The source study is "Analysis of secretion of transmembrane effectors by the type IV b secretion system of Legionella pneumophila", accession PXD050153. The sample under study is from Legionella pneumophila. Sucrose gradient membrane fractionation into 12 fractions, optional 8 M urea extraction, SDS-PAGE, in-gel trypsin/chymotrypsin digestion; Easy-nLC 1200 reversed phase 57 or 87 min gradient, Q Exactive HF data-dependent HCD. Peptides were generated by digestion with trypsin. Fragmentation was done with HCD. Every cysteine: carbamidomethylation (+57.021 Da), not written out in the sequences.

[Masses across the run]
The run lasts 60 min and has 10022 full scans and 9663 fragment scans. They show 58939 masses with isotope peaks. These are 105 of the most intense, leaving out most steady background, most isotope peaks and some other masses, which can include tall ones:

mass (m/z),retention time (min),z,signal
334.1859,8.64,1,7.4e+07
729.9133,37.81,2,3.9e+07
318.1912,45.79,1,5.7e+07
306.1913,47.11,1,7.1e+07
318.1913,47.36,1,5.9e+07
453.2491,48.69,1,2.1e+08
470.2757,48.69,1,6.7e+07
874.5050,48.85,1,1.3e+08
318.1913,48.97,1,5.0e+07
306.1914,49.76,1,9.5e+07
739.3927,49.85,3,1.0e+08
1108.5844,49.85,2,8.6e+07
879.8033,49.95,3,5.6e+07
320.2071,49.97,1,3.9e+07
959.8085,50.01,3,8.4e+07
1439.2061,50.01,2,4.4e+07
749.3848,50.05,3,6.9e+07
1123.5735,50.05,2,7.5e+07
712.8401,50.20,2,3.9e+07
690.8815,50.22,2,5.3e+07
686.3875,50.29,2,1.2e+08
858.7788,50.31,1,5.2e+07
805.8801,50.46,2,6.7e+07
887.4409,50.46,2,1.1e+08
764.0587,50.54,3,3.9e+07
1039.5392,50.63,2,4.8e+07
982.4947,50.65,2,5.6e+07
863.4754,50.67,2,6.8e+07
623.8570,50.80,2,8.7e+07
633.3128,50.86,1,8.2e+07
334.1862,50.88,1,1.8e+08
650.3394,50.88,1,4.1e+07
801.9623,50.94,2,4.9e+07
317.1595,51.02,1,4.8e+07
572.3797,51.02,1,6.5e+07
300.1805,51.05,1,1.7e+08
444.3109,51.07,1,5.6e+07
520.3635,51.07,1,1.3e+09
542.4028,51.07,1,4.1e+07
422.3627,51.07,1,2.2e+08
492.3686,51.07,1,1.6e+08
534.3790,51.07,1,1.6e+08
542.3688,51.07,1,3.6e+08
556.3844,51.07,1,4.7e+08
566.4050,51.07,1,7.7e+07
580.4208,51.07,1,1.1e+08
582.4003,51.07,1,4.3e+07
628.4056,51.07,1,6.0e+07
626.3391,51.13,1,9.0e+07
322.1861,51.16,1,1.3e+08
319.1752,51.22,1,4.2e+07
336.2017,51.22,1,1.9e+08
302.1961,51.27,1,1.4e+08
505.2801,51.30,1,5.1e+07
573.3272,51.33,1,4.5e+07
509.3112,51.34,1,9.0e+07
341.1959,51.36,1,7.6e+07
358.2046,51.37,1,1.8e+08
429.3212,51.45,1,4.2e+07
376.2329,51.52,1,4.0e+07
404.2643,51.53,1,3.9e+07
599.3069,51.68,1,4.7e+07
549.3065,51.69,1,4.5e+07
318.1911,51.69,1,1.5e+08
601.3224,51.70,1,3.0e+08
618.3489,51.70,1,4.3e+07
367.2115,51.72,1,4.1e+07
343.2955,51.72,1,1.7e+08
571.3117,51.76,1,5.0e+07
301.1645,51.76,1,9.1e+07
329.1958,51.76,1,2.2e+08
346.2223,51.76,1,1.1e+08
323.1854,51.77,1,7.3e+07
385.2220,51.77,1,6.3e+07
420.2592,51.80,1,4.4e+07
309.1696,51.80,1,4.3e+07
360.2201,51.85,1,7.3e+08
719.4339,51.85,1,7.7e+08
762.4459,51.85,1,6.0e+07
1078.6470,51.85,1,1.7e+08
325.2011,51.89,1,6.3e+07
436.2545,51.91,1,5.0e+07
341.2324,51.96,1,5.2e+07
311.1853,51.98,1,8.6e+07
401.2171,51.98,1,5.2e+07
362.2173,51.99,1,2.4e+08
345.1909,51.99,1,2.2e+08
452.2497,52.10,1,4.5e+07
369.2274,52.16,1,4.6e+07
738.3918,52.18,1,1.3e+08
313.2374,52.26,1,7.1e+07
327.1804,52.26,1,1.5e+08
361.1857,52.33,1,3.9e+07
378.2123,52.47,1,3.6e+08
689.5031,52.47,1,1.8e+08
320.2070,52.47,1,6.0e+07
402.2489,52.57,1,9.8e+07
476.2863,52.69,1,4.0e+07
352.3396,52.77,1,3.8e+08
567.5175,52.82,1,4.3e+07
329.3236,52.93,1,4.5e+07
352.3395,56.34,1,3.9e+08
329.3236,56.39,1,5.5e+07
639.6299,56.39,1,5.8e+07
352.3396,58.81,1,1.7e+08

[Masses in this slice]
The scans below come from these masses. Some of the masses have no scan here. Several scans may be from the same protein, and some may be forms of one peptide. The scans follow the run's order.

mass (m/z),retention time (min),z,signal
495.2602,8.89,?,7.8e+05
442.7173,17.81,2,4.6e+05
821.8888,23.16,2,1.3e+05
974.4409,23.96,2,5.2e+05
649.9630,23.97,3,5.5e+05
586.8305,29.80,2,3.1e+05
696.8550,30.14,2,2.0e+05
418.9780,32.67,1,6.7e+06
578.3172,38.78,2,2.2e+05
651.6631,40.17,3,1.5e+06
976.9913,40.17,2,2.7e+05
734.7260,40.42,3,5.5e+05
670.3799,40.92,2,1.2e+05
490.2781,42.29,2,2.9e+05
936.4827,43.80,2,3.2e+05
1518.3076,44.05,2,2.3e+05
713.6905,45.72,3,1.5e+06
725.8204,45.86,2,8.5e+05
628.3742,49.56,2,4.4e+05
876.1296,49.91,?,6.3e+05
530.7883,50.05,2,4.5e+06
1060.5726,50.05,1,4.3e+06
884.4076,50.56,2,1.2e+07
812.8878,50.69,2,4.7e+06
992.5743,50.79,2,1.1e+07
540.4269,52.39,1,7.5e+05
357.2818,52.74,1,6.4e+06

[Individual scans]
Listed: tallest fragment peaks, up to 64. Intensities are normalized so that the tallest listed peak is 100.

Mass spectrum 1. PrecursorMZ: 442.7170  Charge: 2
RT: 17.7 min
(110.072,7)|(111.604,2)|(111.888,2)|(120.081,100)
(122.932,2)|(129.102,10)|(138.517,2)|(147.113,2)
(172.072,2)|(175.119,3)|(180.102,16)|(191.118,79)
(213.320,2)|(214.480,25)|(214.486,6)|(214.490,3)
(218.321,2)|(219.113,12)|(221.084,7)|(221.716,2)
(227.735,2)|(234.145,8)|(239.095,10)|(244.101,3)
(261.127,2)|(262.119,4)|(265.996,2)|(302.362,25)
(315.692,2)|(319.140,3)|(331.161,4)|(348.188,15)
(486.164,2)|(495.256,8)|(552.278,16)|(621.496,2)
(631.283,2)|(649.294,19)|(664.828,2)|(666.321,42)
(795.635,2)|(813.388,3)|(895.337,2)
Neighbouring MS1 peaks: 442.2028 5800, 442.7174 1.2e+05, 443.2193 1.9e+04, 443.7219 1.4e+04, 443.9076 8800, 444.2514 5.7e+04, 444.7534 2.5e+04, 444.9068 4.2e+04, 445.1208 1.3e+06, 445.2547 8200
Ion assignments: immonium F = 120.08, y1-H2O = 129.10, y1 = 147.11, internal NG = 172.07, a2 = 191.12, b2 = 219.11, y2 = 234.15, internal FN = 262.12, internal FNG = 319.14, y3-NH3 = 331.16, y3 = 348.19, y4 = 495.26, y5 = 552.28, y6-NH3 = 649.29, y6 = 666.32, y7 = 813.39
Best hit: AFNGFNSK - 99%

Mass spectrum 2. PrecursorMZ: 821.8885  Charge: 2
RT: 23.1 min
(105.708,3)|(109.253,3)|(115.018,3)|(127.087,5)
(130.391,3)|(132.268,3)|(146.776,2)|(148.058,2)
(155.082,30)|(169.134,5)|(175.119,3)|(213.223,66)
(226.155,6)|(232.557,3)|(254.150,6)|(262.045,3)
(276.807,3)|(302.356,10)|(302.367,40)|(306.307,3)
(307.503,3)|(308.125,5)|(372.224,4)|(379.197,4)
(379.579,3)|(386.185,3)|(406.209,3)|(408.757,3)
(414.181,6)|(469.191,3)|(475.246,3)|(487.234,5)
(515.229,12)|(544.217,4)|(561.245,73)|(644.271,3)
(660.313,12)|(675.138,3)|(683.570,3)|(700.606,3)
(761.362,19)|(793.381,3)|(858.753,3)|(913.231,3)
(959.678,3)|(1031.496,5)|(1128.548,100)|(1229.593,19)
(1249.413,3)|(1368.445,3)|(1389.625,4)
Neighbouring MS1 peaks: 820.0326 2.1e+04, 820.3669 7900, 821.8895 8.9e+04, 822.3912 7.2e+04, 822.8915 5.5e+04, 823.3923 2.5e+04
Ion assignments: a2 = 127.09, b2 = 155.08, y1 = 175.12, a3 = 226.16, b3 = 254.15, a4 = 386.19, b4 = 414.18, a5 = 487.23, b5 = 515.23, y4-NH3 = 544.22, y4 = 561.25, y5 = 660.31, y6 = 761.36, y14²⁺ = 793.38, y9 = 1031.50, y10 = 1128.55, y11 = 1229.59, y12 = 1389.63
Best hit: GPVCTPGNVTVPCER - 99%

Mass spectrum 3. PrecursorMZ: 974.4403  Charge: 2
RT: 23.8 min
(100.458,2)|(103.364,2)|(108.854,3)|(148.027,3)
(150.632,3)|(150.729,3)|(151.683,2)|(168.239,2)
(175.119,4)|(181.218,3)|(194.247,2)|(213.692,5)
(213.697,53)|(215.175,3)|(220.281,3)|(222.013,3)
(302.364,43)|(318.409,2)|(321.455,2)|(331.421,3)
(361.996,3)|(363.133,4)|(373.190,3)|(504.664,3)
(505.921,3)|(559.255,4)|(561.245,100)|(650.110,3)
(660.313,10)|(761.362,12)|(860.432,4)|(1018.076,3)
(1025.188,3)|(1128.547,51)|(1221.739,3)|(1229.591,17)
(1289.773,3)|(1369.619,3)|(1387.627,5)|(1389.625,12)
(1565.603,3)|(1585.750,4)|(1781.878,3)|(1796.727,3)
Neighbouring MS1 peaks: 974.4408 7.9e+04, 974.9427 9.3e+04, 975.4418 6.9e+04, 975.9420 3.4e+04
Relative to scan 2, this peptide measures about 305.10 Da heavier. Recurring here: scan 2's y1, y4, y5, y6, y10, y11 and y12. Moved by the same mass: scan 2's b3 to 559.26 (b6 here).
Ion assignments: y1 = 175.12, b4 = 363.13, b6 = 559.26, y4 = 561.25, y5 = 660.31, y6 = 761.36, y7 = 860.43, y10 = 1128.55, y11 = 1229.59, b14-H2O = 1369.62, b14 = 1387.63, y12 = 1389.63, y14 = 1585.75
Best hit: GTM(ox)GPVCTPGNVTVPCER - 99%

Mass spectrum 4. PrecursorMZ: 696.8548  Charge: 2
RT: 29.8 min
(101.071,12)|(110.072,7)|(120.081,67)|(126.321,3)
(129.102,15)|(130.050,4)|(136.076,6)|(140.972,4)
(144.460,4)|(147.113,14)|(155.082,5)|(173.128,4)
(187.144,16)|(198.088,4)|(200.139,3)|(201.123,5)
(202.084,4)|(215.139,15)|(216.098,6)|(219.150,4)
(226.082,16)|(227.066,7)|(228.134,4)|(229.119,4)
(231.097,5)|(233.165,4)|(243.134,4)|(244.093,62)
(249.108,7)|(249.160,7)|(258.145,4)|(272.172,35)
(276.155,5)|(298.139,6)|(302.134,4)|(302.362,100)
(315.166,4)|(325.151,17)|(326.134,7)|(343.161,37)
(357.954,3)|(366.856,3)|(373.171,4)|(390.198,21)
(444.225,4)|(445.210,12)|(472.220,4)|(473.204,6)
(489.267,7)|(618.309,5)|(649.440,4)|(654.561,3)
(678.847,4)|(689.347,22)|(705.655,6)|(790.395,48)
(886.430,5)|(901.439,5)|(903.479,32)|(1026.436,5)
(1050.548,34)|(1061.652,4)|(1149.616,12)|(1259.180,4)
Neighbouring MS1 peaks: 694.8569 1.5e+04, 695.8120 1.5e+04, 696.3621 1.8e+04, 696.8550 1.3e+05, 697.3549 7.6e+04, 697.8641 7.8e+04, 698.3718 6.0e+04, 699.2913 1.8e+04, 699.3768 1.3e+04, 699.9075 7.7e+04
Ion assignments: a1 = 101.07, immonium F = 120.08, y1-H2O = 129.10, y1 = 147.11, internal LT-CO = 187.14, internal EV-CO = 201.12, internal LT = 215.14, a2 = 216.10, b2-H2O = 226.08, b2-NH3 = 227.07, internal EV = 229.12, b2 = 244.09, y2-H2O = 258.15, y2 = 276.16, internal TAE = 302.13, a3 = 315.17, b3-H2O = 325.15, b3-NH3 = 326.13, b3 = 343.16, y3-NH3 = 373.17, y3 = 390.20, b4-H2O = 472.22, b4-NH3 = 473.20, y4 = 489.27, y5 = 618.31, y6 = 689.35, y7 = 790.40, b8-H2O = 886.43, y8 = 903.48, y9 = 1050.55, y10 = 1149.62
Best hit: QDVFLTAEVNEK - 99%

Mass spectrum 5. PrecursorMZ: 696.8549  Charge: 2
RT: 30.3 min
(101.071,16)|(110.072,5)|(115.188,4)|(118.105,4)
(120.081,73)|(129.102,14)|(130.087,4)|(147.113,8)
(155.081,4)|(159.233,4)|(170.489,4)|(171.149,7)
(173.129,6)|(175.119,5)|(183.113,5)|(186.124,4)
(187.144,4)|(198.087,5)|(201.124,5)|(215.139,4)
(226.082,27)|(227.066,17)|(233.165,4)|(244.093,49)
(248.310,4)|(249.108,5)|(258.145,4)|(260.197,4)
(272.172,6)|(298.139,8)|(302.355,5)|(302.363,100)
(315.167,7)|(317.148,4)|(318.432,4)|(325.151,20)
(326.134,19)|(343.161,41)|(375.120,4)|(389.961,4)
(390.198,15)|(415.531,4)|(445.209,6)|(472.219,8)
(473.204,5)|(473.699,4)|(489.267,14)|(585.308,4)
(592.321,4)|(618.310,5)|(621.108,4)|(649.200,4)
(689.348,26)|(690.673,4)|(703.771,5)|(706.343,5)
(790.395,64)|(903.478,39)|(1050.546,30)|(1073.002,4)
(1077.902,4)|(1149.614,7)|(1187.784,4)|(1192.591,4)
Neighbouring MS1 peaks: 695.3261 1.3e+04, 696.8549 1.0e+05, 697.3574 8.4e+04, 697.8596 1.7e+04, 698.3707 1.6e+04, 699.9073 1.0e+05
The same precursor as scan 4. The peaks in common include scan 4's y3, y4, y5, y6, y7, y8, y9 and y10.
Ion assignments: a1 = 101.07, immonium F = 120.08, y1-H2O = 129.10, y1-NH3 = 130.09, y1 = 147.11, internal LT-CO = 187.14, internal LT = 215.14, b2-H2O = 226.08, b2-NH3 = 227.07, b2 = 244.09, y2-H2O = 258.15, a3 = 315.17, b3-H2O = 325.15, b3-NH3 = 326.13, b3 = 343.16, y3 = 390.20, b4-H2O = 472.22, b4-NH3 = 473.20, y4 = 489.27, b5-H2O = 585.31, y5 = 618.31, y6 = 689.35, y7 = 790.40, y8 = 903.48, y9 = 1050.55, y10 = 1149.61
Best hit: QDVFLTAEVNEK - 99%

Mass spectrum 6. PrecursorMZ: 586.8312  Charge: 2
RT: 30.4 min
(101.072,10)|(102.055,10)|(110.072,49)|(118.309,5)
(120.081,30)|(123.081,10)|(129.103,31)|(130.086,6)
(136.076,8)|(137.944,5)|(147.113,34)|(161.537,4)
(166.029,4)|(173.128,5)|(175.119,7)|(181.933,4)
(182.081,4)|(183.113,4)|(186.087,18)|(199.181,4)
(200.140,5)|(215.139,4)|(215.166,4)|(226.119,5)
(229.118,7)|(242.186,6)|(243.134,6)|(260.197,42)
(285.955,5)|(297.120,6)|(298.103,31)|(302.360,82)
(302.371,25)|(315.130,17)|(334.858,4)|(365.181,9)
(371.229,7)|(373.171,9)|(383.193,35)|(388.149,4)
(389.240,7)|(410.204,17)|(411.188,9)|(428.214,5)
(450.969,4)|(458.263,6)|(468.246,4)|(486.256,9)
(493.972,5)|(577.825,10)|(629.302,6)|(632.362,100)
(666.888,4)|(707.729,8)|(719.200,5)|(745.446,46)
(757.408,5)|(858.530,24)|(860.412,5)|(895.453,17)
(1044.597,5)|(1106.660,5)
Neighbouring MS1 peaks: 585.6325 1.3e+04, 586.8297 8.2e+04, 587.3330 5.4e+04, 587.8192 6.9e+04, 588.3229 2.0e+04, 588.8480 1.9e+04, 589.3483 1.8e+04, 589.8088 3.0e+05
Ion assignments: a1 = 101.07, immonium E = 102.06, y1-H2O = 129.10, y1-NH3 = 130.09, y1 = 147.11, b2 = 186.09, internal EL-CO = 215.14, internal VE = 229.12, y2-H2O = 242.19, internal EL = 243.13, y2 = 260.20, b3-H2O = 297.12, b3-NH3 = 298.10, b3 = 315.13, y3-H2O = 371.23, internal GSVE = 373.17, y3 = 389.24, b4-H2O = 410.20, b4-NH3 = 411.19, b4 = 428.21, precursor-H2O²⁺ = 577.83, y6 = 632.36, y7 = 745.45, y8 = 858.53, b9-H2O = 895.45, y10 = 1044.60
Best hit: QGELIGSVEIK - 99%

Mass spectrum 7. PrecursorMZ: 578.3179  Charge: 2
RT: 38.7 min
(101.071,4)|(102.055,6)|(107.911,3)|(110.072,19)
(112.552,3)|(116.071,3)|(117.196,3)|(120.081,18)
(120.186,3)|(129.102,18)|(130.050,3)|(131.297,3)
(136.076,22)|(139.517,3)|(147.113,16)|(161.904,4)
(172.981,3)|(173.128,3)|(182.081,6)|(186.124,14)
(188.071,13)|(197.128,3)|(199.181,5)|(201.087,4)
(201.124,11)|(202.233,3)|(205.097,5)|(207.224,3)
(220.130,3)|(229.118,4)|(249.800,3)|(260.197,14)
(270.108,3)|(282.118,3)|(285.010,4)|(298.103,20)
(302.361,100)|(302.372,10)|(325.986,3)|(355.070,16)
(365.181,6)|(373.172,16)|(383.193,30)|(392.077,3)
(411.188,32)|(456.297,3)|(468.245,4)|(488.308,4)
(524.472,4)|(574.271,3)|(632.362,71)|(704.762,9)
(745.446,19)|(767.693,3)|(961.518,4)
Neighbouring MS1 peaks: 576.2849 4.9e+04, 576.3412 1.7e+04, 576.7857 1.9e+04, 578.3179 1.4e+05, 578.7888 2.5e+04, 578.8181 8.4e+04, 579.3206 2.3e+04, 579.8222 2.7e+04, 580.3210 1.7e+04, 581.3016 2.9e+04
Against scan 6, the neutral mass is about 17.03 Da lighter. Recurring here: scan 6's y1, y2, y6 and y7. Moved by the same mass: that scan's b3 to 298.10, b4 to 411.19.
Ion assignments: immonium Q = 101.07, immonium E = 102.06, y1-H2O = 129.10, y1 = 147.11, y2 = 260.20, a3 = 270.11, b3 = 298.10, internal GSVE = 373.17, a4 = 383.19, b4 = 411.19, y4 = 488.31, y6 = 632.36, y7 = 745.45
Best hit: (pyro)-QGELIGSVEIK - 99%

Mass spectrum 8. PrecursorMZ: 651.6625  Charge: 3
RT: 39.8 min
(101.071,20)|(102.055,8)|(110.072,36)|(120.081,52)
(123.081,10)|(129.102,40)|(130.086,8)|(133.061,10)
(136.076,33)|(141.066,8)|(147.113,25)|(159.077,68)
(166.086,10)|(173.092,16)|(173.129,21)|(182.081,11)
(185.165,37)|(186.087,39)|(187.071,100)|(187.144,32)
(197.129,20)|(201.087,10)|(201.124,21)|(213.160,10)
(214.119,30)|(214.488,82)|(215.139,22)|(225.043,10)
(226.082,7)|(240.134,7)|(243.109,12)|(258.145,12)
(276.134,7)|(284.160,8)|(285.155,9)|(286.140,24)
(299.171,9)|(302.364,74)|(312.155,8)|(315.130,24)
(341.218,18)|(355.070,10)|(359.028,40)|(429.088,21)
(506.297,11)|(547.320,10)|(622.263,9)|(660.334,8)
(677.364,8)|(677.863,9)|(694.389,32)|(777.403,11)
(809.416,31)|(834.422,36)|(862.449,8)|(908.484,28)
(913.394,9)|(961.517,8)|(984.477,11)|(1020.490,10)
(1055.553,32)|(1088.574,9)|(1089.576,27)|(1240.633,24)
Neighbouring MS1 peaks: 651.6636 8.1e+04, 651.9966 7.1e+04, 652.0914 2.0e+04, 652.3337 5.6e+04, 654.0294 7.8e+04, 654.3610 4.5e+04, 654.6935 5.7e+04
Ion assignments: immonium Q = 101.07, immonium E = 102.06, immonium F = 120.08, y1-H2O = 129.10, y1-NH3 = 130.09, y1 = 147.11, a2 = 159.08, b2 = 187.07, a3 = 258.15, internal AVN = 285.16, b3 = 286.14, internal LGQ = 299.17, internal NAE = 315.13, y5 = 547.32, y12²⁺ = 677.36, y12²⁺ isotope = 677.86, y6 = 694.39, y14²⁺ = 777.40, y7 = 809.42, y15²⁺ = 834.42, y8 = 908.48, y9 = 1055.55, y11 = 1240.63
Best hit: DAVNAELGQFVDFSANKK - 99%

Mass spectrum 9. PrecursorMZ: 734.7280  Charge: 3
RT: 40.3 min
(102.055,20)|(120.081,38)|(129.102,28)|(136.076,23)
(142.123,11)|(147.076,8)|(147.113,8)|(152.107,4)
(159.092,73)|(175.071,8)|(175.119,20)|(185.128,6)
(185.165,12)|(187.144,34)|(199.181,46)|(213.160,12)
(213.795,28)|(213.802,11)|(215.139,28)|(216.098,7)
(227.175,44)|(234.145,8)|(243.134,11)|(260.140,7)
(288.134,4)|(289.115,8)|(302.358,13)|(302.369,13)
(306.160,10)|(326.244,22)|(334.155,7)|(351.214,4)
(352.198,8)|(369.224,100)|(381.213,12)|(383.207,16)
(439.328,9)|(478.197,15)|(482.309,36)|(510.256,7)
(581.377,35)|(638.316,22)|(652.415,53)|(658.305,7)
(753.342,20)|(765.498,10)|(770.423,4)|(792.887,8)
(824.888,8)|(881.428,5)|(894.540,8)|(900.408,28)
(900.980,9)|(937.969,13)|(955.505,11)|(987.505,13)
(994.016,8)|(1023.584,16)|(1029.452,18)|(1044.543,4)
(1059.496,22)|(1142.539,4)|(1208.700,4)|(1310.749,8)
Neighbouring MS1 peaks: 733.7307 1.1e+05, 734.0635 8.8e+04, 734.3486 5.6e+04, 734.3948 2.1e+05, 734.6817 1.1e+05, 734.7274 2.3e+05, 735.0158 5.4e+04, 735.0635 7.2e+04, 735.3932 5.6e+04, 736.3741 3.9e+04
Ion assignments: immonium E = 102.06, immonium F = 120.08, immonium W = 159.09, y1 = 175.12, internal IA = 185.13, internal VL-CO = 185.17, a2 = 187.14, internal VL = 213.16, b2 = 215.14, internal NT = 216.10, internal EI = 243.13, internal TW-CO = 260.14, internal TW = 288.13, internal WF-CO = 306.16, internal WF = 334.16, y3-H2O = 351.21, y3-NH3 = 352.20, y3 = 369.22, b3-H2O = 383.21, y4 = 482.31, y5 = 581.38, y6 = 652.42, y7 = 765.50, y14²⁺ = 770.42, y8 = 894.54, y16²⁺ = 900.98, y17²⁺ = 994.02, y9 = 1023.58, y18²⁺ = 1044.54, y11 = 1208.70
Best hit: LTWFNTETGKEEIAVLPPR with an M+1 precursor - 99%

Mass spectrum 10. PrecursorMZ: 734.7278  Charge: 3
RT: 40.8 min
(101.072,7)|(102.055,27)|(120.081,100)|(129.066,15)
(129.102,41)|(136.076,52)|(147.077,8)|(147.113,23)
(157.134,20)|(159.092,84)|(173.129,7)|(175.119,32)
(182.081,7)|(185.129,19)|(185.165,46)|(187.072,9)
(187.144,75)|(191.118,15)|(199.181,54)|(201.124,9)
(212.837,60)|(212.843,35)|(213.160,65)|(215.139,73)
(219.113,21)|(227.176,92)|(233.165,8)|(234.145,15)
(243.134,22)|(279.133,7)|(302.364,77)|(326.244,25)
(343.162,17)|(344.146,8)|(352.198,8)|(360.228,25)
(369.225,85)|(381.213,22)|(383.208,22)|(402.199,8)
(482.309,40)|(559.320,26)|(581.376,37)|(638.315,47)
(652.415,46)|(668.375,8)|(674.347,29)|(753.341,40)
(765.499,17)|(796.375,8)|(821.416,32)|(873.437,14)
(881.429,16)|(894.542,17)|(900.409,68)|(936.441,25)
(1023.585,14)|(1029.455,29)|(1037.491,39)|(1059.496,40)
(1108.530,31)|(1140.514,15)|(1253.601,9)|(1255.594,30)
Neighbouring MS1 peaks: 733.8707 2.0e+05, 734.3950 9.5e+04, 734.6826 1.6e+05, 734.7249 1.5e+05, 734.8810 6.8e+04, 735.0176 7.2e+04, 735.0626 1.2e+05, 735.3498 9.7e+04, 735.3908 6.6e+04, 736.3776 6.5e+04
Ion assignments: immonium E = 102.06, immonium F = 120.08, immonium W = 159.09, y1 = 175.12, a2 = 187.14, b2 = 215.14, y3-NH3 = 352.20, y3 = 369.23, b3-H2O = 383.21, y4 = 482.31, y5 = 581.38, y6 = 652.42, y7 = 765.50, y8 = 894.54, y9 = 1023.59
Best hit: LTWFNTETGKEEIAVLPPR with an M+1 precursor - 99%

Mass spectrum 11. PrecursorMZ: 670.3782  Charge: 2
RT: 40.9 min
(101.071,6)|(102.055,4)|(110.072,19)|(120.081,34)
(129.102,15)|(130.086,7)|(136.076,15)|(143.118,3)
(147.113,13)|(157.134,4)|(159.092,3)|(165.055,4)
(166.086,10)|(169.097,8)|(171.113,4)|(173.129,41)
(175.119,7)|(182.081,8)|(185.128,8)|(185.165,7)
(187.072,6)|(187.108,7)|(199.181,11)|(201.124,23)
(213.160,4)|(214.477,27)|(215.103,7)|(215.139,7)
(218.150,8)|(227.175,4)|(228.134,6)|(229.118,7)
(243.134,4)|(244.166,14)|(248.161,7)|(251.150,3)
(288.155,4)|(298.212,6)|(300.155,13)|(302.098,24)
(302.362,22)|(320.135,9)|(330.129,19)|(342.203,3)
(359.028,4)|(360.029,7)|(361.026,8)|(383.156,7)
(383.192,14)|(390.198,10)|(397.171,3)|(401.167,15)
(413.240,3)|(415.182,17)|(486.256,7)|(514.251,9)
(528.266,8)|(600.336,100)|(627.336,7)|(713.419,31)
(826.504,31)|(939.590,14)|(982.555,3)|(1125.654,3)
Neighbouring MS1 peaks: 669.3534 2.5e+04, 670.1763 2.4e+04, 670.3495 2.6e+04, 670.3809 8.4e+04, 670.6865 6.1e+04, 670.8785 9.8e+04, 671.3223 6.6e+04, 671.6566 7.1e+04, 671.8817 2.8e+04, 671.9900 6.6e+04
Ion assignments: y1-H2O = 129.10, y1-NH3 = 130.09, internal LG-CO = 143.12, y1 = 147.11, internal AL-CO = 157.13, internal LG = 171.11, internal AL = 185.13, internal DA = 187.07, a2 = 187.11, internal LL-CO = 199.18, y2-NH3 = 201.12, b2 = 215.10, y2 = 218.15, internal LL = 227.18, internal ALL = 298.21, internal DAL = 300.16, internal DDA = 302.10, b3 = 330.13, b4-H2O = 383.16, internal PLGD = 383.19, y4 = 390.20, b4 = 401.17, internal DALL = 413.24, internal DDAL = 415.18, y5-NH3 = 486.26, b5 = 514.25, y6 = 600.34, b6 = 627.34, y7 = 713.42, y8 = 826.50, y9 = 939.59, y11 = 1125.65
Best hit: VDDALLIPLGDAK - 99%

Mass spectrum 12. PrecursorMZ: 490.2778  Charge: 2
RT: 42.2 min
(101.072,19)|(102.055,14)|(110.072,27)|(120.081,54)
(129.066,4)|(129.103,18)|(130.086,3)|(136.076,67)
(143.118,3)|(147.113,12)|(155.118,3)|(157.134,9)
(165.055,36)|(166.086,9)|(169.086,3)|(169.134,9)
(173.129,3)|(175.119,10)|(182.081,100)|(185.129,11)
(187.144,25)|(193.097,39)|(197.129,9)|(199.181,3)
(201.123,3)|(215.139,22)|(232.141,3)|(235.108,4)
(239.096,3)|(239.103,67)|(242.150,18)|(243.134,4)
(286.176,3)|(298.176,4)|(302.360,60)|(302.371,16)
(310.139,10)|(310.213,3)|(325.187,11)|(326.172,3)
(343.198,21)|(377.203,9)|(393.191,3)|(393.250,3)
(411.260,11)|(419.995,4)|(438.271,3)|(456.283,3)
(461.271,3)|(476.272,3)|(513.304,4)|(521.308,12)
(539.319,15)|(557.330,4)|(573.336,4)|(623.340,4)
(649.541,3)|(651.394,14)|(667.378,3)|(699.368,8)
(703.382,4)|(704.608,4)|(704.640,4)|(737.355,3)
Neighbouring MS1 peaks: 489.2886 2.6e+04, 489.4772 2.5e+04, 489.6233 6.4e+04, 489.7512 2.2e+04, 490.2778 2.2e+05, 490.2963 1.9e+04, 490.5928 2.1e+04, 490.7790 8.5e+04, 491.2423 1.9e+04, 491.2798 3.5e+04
Ion assignments: immonium Q = 101.07, internal AG = 129.07, immonium Y = 136.08, internal IA-CO = 157.13, y1 = 182.08, internal IA = 185.13, a2 = 187.14, b2-H2O = 197.13, b2 = 215.14, y2 = 239.10, internal LQ = 242.15, internal TIA = 286.18, y3 = 310.14, b3-H2O = 325.19, b3-NH3 = 326.17, b3 = 343.20, b4-H2O = 438.27, b4 = 456.28, b5-H2O = 539.32, b5 = 557.33
Best hit: TLQLTIAGY - 50% / TIQLTIAGY - 50%

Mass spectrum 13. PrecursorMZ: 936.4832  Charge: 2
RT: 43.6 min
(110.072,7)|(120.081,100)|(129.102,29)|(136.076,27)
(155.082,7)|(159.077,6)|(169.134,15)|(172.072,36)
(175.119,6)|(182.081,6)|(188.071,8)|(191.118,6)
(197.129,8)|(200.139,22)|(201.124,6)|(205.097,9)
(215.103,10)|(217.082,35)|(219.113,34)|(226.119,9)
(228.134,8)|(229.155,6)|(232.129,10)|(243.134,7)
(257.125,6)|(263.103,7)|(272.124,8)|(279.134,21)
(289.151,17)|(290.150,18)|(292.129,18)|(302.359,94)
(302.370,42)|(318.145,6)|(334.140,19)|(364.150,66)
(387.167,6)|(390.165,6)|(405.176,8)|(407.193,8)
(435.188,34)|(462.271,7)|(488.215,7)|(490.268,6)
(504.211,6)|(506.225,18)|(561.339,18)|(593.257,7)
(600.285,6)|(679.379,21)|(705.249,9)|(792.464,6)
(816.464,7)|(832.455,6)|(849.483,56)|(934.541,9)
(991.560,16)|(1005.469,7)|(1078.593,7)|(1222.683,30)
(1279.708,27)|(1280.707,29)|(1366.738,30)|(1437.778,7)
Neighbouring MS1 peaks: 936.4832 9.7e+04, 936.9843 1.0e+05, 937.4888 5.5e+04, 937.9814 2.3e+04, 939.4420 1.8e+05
Ion assignments: immonium F = 120.08, immonium Y = 136.08, internal GP = 155.08, internal AS = 159.08, internal GN = 172.07, internal FA-CO = 191.12, y2-NH3 = 215.10, b2 = 217.08, internal FA = 219.11, y2 = 232.13, internal DF = 263.10, y3-NH3 = 272.12, y3 = 289.15, internal FAA = 290.15, internal GPY = 318.15, internal DFA = 334.14, b3 = 364.15, internal DFAA = 405.18, a4 = 407.19, b4 = 435.19, internal GLKY = 462.27, b5-H2O = 488.22, b5 = 506.23, b6 = 593.26, y6 = 679.38, y7 = 792.46, y8-NH3 = 832.46, y8 = 849.48, b10-H2O = 1005.47, y11 = 1222.68, y12 = 1279.71, y12 isotope = 1280.71, y13 = 1366.74, y14 = 1437.78
Best hit: TDFAASGPYIGLKYVGNV - 99%

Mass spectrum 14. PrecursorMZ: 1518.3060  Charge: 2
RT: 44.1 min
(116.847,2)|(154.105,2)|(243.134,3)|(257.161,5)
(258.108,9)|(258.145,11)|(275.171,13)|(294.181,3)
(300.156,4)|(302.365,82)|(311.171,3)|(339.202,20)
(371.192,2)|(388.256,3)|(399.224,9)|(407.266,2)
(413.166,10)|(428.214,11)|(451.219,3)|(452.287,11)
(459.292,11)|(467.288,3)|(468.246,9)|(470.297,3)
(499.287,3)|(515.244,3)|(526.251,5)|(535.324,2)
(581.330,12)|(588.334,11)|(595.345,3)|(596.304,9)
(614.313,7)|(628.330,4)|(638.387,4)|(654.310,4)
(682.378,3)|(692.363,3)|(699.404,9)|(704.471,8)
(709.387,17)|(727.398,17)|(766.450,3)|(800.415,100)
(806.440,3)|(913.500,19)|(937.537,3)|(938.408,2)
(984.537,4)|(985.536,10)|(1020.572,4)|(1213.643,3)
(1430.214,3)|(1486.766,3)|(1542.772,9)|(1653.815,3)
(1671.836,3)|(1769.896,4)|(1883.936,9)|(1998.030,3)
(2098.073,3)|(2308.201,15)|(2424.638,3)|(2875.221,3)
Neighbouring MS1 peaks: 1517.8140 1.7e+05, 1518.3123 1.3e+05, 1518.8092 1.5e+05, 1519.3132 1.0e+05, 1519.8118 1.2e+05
Ion assignments: internal LE = 243.13, y2-H2O = 257.16, internal EQ = 258.11, y2-NH3 = 258.15, y2 = 275.17, internal GLE = 300.16, internal LEQ = 371.19, y3 = 388.26, b4 = 399.22, internal PDEA = 413.17, internal GLEQ = 428.21, y4 = 459.29, internal PDEAI = 526.25, y5 = 588.33, b6-H2O = 596.30, b6 = 614.31, internal PITINV = 638.39, internal PDEAIQ = 654.31, a7 = 699.40, b7-H2O = 709.39, b7 = 727.40, y7 = 800.42, b8-H2O = 806.44, y8 = 913.50, b9 = 937.54, y9 = 984.54, y9 isotope = 985.54, b10-H2O = 1020.57, y11 = 1213.64, y15 = 1542.77, y16-NH3 = 1653.82, y17 = 1769.90, y18 = 1883.94, y20 = 2098.07, y22 = 2308.20
Best hit: VGLEQSLPITINVQGSANTQALPDEAIQK with an M+1 precursor - 99%

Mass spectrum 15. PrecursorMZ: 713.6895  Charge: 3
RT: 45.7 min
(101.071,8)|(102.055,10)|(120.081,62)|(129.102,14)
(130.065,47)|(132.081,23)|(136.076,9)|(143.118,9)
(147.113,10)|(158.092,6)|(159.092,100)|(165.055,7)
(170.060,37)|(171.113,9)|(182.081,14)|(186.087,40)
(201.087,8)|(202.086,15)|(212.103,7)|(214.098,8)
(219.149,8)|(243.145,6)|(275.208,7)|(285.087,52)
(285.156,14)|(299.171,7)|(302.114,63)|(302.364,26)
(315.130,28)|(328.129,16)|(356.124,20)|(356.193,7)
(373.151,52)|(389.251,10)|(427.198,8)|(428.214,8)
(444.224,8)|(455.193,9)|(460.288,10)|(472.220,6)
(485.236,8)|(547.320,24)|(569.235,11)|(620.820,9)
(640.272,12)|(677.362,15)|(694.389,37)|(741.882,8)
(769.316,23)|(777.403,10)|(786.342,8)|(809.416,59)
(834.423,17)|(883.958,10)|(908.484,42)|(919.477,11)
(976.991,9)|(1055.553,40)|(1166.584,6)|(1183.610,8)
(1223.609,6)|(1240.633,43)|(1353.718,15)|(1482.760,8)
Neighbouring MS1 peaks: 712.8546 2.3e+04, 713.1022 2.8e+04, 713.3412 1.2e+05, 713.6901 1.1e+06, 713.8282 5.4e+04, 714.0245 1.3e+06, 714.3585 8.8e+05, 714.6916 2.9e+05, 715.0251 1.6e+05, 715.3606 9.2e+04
Relative to scan 8, the neutral mass is about 186.08 Da heavier. Recurring here: scan 8's y6, y7, y8, y9, y11, y12²⁺, y14²⁺ and y15²⁺. Shifted by that mass: that scan's b2 to 373.15 (b3 here), b3 to 472.22 (b4 here).
Ion assignments: immonium Q = 101.07, immonium E = 102.06, immonium F = 120.08, y1-H2O = 129.10, internal AV-CO = 143.12, y1 = 147.11, internal NA-CO = 158.09, immonium W = 159.09, internal AV = 171.11, internal NA = 186.09, internal AE = 201.09, internal NK = 243.15, y2 = 275.21, internal AVN = 285.16, internal LGQ = 299.17, b2 = 302.11, internal NAE = 315.13, internal AVNA = 356.19, b3 = 373.15, y3 = 389.25, internal NAEL = 428.21, a4 = 444.22, y4 = 460.29, b4 = 472.22, y5 = 547.32, b5-NH3 = 569.24, y11²⁺ = 620.82, b6-NH3 = 640.27, y12²⁺ = 677.36, y6 = 694.39, y13²⁺ = 741.88, b7-NH3 = 769.32, y14²⁺ = 777.40, b7 = 786.34, y7 = 809.42, y15²⁺ = 834.42, y16²⁺ = 883.96, y8 = 908.48, y17²⁺ = 919.48, y18²⁺ = 976.99, y9 = 1055.55, y10-NH3 = 1166.58, y10 = 1183.61, y11-NH3 = 1223.61, y11 = 1240.63, y12 = 1353.72, y13 = 1482.76
Best hit: WDAVNAELGQFVDFSANKK - 99%

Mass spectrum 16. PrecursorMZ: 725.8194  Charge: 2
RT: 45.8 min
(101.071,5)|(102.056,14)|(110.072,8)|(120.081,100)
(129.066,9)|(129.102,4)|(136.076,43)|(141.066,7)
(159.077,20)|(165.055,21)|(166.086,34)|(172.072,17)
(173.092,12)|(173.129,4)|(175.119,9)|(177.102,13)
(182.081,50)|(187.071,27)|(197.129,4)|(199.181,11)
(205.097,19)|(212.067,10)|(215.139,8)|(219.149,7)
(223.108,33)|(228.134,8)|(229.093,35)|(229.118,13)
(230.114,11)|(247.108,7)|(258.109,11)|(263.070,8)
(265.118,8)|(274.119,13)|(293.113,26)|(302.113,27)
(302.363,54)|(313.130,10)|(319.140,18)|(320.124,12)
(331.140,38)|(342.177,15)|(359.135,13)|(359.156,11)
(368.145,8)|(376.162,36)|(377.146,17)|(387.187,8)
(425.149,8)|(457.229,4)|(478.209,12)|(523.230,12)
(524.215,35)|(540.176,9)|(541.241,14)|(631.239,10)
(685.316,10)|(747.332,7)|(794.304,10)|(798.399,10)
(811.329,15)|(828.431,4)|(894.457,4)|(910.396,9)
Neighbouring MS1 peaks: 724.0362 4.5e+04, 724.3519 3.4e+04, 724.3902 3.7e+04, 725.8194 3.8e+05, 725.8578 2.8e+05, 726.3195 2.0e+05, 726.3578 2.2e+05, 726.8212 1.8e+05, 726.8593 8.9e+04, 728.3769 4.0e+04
Ion assignments: immonium F = 120.08, immonium Y = 136.08, b2-H2O = 141.07, b2 = 159.08, y1 = 166.09, y2-H2O = 205.10, y2 = 223.11, internal GNG = 229.09, y3-H2O = 319.14, y3-NH3 = 320.12, y4-H2O = 376.16, y4-NH3 = 377.15, b4 = 387.19, internal M(ox)NY = 425.15, y5-NH3 = 524.22, internal DM(ox)NY = 540.18, y5 = 541.24, b6-NH3 = 631.24, b7-CH4SO = 747.33, b7-NH3 = 794.30, b7 = 811.33, b8 = 910.40
Best hit: TGLDM(ox)NYVFGNGF - 99%

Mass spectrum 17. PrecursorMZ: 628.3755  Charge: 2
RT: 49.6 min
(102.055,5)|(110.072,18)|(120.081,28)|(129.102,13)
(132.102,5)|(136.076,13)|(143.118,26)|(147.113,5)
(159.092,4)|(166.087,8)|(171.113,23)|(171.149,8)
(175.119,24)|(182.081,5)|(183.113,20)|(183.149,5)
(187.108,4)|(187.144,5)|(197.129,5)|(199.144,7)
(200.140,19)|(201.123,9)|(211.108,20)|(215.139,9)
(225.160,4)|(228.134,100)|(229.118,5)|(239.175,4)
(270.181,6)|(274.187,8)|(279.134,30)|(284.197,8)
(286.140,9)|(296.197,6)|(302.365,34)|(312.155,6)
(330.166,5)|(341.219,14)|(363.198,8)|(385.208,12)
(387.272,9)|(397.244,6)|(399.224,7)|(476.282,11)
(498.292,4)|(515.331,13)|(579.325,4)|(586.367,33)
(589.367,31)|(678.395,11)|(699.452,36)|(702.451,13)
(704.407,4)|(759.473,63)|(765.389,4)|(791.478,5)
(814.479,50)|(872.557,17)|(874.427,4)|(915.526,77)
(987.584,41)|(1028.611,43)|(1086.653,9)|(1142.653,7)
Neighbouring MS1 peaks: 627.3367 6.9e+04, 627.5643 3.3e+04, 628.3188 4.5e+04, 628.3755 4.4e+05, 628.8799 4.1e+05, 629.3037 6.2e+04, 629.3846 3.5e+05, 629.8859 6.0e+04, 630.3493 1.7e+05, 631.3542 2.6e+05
Ion assignments: y1 = 175.12, internal LT-CO = 187.14, internal LT-H2O = 197.13, a2 = 200.14, internal DL-CO = 201.12, b2-NH3 = 211.11, internal LT = 215.14, b2 = 228.13, internal DL = 229.12, y2 = 274.19, internal LTD-H2O = 312.16, internal LTD = 330.17, b3 = 341.22, y3 = 387.27, y4 = 515.33, y5 = 586.37, y6 = 699.45, y7 = 814.48, y8 = 915.53, y9 = 1028.61, y10 = 1142.65
Best hit: LNLTDLAQLVR - 99%

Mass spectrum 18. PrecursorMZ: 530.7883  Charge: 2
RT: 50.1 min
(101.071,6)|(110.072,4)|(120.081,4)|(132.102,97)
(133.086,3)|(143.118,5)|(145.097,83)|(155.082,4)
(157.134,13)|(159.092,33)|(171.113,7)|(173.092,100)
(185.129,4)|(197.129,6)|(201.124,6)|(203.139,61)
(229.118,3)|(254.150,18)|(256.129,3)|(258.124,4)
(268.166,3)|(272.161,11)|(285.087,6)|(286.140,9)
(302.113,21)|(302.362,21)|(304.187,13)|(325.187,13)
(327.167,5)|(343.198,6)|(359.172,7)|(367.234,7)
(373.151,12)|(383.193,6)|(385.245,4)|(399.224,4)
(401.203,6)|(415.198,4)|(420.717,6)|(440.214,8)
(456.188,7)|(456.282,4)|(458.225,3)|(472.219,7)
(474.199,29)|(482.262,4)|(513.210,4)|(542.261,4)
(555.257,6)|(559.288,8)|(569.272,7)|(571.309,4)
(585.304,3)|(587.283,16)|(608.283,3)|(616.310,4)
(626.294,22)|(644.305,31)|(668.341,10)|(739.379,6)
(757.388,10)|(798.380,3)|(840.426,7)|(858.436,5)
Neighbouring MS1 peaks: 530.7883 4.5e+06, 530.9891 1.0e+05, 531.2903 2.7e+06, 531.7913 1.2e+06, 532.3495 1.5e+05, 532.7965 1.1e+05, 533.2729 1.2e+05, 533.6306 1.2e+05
Ion assignments: y1 = 132.10, internal IG-CO = 143.12, a2 = 145.10, b2-H2O = 155.08, immonium W = 159.09, internal IG = 171.11, b2 = 173.09, y2-H2O = 185.13, internal DI-CO = 201.12, y2 = 203.14, internal DI = 229.12, internal GIT-H2O = 254.15, internal AW = 258.12, internal GIT = 272.16, internal DIG = 286.14, internal WD = 302.11, y3 = 304.19, internal GITA = 343.20, b3 = 359.17, internal AWD = 373.15, internal IGIT = 385.25, internal DIGI = 399.22, internal WDI = 415.20, b4-H2O = 456.19, y5-H2O = 456.28, internal WDIG = 472.22, b4 = 474.20, a5 = 559.29, b5-H2O = 569.27, b5 = 587.28, a6 = 616.31, b6-H2O = 626.29, b6 = 644.31, b7-H2O = 739.38, b7 = 757.39, b8-H2O = 840.43, b8 = 858.44
Best hit: TAWDIGITAL - 99%

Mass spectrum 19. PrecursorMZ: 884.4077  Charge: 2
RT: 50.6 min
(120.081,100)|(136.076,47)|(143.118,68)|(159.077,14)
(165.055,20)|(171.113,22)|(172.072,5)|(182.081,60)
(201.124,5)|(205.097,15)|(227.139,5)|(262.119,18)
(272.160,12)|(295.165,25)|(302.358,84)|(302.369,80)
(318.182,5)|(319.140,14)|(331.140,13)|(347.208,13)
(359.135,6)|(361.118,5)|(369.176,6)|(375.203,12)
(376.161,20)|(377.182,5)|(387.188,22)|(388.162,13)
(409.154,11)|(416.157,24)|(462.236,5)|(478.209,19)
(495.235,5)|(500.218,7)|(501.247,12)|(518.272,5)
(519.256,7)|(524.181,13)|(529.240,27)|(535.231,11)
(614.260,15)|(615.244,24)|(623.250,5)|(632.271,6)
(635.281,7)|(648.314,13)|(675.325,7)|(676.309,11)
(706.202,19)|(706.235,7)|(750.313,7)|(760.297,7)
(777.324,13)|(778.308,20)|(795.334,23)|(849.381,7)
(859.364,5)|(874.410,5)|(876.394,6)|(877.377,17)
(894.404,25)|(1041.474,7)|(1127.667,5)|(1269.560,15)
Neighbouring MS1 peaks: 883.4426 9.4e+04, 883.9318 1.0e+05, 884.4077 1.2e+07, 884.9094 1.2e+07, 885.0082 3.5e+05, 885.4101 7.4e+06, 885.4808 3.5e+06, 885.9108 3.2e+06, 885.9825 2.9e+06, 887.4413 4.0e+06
Ion assignments: immonium F = 120.08, immonium Y = 136.08, internal GL-CO = 143.12, b2 = 159.08, internal GL = 171.11, internal GN = 172.07, y1 = 182.08, internal FG = 205.10, internal GFG = 262.12, b3 = 272.16, y2 = 295.17, internal FGI = 318.18, internal FGN = 319.14, internal DMN = 361.12, b4-H2O = 369.18, internal GFGI = 375.20, internal FGNG = 376.16, internal NYV = 377.18, b4 = 387.19, internal MNY = 409.15, b5-H2O = 500.22, internal DMNY = 524.18, b6-H2O = 614.26, b6-NH3 = 615.24, b6 = 632.27, b7-H2O = 777.32, b7-NH3 = 778.31, b7 = 795.33, y8 = 874.41, b8-H2O = 876.39, b8-NH3 = 877.38, b8 = 894.40, b9 = 1041.47, b12 = 1269.56
Best hit: TGLDMNYVFGNGFGIY - 99%

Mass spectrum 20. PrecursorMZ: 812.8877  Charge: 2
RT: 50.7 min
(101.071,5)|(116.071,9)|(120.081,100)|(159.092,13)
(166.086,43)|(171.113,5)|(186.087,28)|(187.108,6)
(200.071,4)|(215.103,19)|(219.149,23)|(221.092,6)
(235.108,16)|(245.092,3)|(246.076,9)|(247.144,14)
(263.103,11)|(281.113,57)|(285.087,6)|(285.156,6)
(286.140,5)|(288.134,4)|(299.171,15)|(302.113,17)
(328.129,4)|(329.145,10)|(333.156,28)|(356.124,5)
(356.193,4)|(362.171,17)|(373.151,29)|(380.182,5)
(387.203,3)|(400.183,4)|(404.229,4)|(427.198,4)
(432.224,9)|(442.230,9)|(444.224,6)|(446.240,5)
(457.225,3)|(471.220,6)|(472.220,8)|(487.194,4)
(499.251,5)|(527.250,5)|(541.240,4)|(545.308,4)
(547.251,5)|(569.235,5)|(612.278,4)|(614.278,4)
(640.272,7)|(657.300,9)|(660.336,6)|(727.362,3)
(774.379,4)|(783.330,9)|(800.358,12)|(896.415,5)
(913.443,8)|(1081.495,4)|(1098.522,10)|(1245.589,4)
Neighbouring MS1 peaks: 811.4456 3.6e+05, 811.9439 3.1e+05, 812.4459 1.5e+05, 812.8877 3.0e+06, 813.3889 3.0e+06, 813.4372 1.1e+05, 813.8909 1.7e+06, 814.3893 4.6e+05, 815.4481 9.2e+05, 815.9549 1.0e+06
Ion assignments: immonium Q = 101.07, immonium F = 120.08, immonium W = 159.09, y1 = 166.09, internal LG = 171.11, internal NA = 186.09, internal VD-CO = 187.11, internal VD = 215.10, internal FV-CO = 219.15, internal FV = 247.14, y2-H2O = 263.10, y2 = 281.11, internal AIN = 299.17, b2 = 302.11, internal GQF = 333.16, y3-H2O = 362.17, b3 = 373.15, y3 = 380.18, internal GQFV = 432.22, internal LGQF = 446.24, y4 = 527.25, b7-NH3 = 783.33, b7 = 800.36, b8-NH3 = 896.42, b8 = 913.44, b10-NH3 = 1081.50, b10 = 1098.52, b11 = 1245.59
Best hit: WDAINAELGQFVDF - 99%

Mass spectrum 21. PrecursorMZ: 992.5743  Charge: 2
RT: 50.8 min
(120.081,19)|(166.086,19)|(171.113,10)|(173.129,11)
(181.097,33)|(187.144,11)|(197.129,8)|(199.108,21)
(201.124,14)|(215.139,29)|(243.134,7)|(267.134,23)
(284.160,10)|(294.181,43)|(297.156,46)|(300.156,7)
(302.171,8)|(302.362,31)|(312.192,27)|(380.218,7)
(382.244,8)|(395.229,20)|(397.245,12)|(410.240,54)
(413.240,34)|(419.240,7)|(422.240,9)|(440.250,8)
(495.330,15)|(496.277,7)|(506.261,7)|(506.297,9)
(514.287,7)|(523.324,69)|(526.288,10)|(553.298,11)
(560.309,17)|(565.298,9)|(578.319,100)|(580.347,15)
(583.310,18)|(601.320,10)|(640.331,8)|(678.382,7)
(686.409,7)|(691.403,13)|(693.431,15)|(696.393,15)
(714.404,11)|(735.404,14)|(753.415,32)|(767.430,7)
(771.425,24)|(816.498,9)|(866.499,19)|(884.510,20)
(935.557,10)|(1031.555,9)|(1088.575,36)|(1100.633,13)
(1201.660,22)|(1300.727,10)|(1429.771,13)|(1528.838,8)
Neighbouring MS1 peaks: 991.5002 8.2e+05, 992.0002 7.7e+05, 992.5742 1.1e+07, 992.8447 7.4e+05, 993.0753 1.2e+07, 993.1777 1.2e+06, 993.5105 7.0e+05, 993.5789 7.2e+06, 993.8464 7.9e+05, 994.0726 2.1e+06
Ion assignments: immonium F = 120.08, y1 = 166.09, a2 = 173.13, b2 = 201.12, y2 = 267.13, b3-H2O = 284.16, internal LPT-H2O = 294.18, internal PAQ = 297.16, internal LEG = 300.16, b3 = 302.17, internal LPT = 312.19, y3 = 380.22, b4-H2O = 397.25, internal IPAQ = 410.24, internal LEGI = 413.24, internal PAQLL = 523.32, b5-H2O = 526.29, y5-H2O = 560.31, y5 = 578.32, b6-H2O = 583.31, b6 = 601.32, a7 = 686.41, y6 = 691.40, b7-H2O = 696.39, b7 = 714.40, b8-H2O = 753.42, b8 = 771.43, b9-H2O = 866.50, b9 = 884.51, y10 = 1100.63
Best hit: TVTLEGIGIPAQLLPTLTF - 99%

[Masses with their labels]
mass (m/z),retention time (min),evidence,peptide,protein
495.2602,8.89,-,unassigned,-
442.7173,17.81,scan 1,AFNGFNSK,Major outer membrane protein (Q5ZRC1)
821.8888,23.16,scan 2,GPVCTPGNVTVPCER,Major outer membrane protein (Q5ZRC1)
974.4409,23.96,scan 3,GTM(ox)GPVCTPGNVTVPCER,Major outer membrane protein (Q5ZRC1)
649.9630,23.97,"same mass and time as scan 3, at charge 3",GTM(ox)GPVCTPGNVTVPCER,Major outer membrane protein (Q5ZRC1)
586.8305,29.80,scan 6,QGELIGSVEIK,Protein BatD (A0AAN5PF87)
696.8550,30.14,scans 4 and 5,QDVFLTAEVNEK,Protein BatD (A0AAN5PF87)
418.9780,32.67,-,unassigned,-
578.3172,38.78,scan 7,(pyro)-QGELIGSVEIK,Protein BatD (A0AAN5PF87)
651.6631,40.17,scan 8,DAVNAELGQFVDFSANKK,Major outer membrane protein (Q5ZRC1)
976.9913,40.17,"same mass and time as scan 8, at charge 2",DAVNAELGQFVDFSANKK,Major outer membrane protein (Q5ZRC1)
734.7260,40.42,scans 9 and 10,LTWFNTETGKEEIAVLPPR with an M+1 precursor,Protein BatD (A0AAN5PF87)
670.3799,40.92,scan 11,VDDALLIPLGDAK,Protein BatD (A0AAN5PF87)
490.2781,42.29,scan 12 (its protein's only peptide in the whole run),TLQLTIAGY (I or L uncertain),legT (rests on one peptide)
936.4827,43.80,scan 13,TDFAASGPYIGLKYVGNV,Major outer membrane protein (Q5ZRC1)
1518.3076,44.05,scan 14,VGLEQSLPITINVQGSANTQALPDEAIQK with an M+1 precursor,Protein BatD (A0AAN5PF87)
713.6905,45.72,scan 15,WDAVNAELGQFVDFSANKK,Major outer membrane protein (Q5ZRC1)
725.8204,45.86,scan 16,TGLDM(ox)NYVFGNGF,Major outer membrane protein (Q5ZRC1)
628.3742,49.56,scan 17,LNLTDLAQLVR,Protein BatD (A0AAN5PF87)
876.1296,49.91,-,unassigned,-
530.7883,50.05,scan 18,TAWDIGITAL,Major outer membrane protein (Q5ZRC1)
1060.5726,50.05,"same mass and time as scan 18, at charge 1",TAWDIGITAL,Major outer membrane protein (Q5ZRC1)
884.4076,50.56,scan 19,TGLDMNYVFGNGFGIY,Major outer membrane protein (Q5ZRC1)
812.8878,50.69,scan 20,WDAINAELGQFVDF,a variant or close relative of Major outer membrane protein (Q5ZRC1)
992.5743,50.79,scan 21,TVTLEGIGIPAQLLPTLTF,Protein BatD (A0AAN5PF87)
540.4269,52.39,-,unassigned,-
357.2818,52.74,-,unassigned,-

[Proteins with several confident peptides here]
- Scans 1, 2, 3, 8, 13, 15, 16, 18, 19 and 20: 10 peptides of Major outer membrane protein (lpg2961, Q5ZRC1) or of its close relatives.
- Scans 4, 5, 6, 7, 9, 10, 11, 14, 17 and 21: 7 peptides of Protein BatD (JBJ86_04035, A0AAN5PF87). These scans cover residues 106-146, 176-188, 286-304, 325-335, 353-371 and 486-496 of its 552 residues.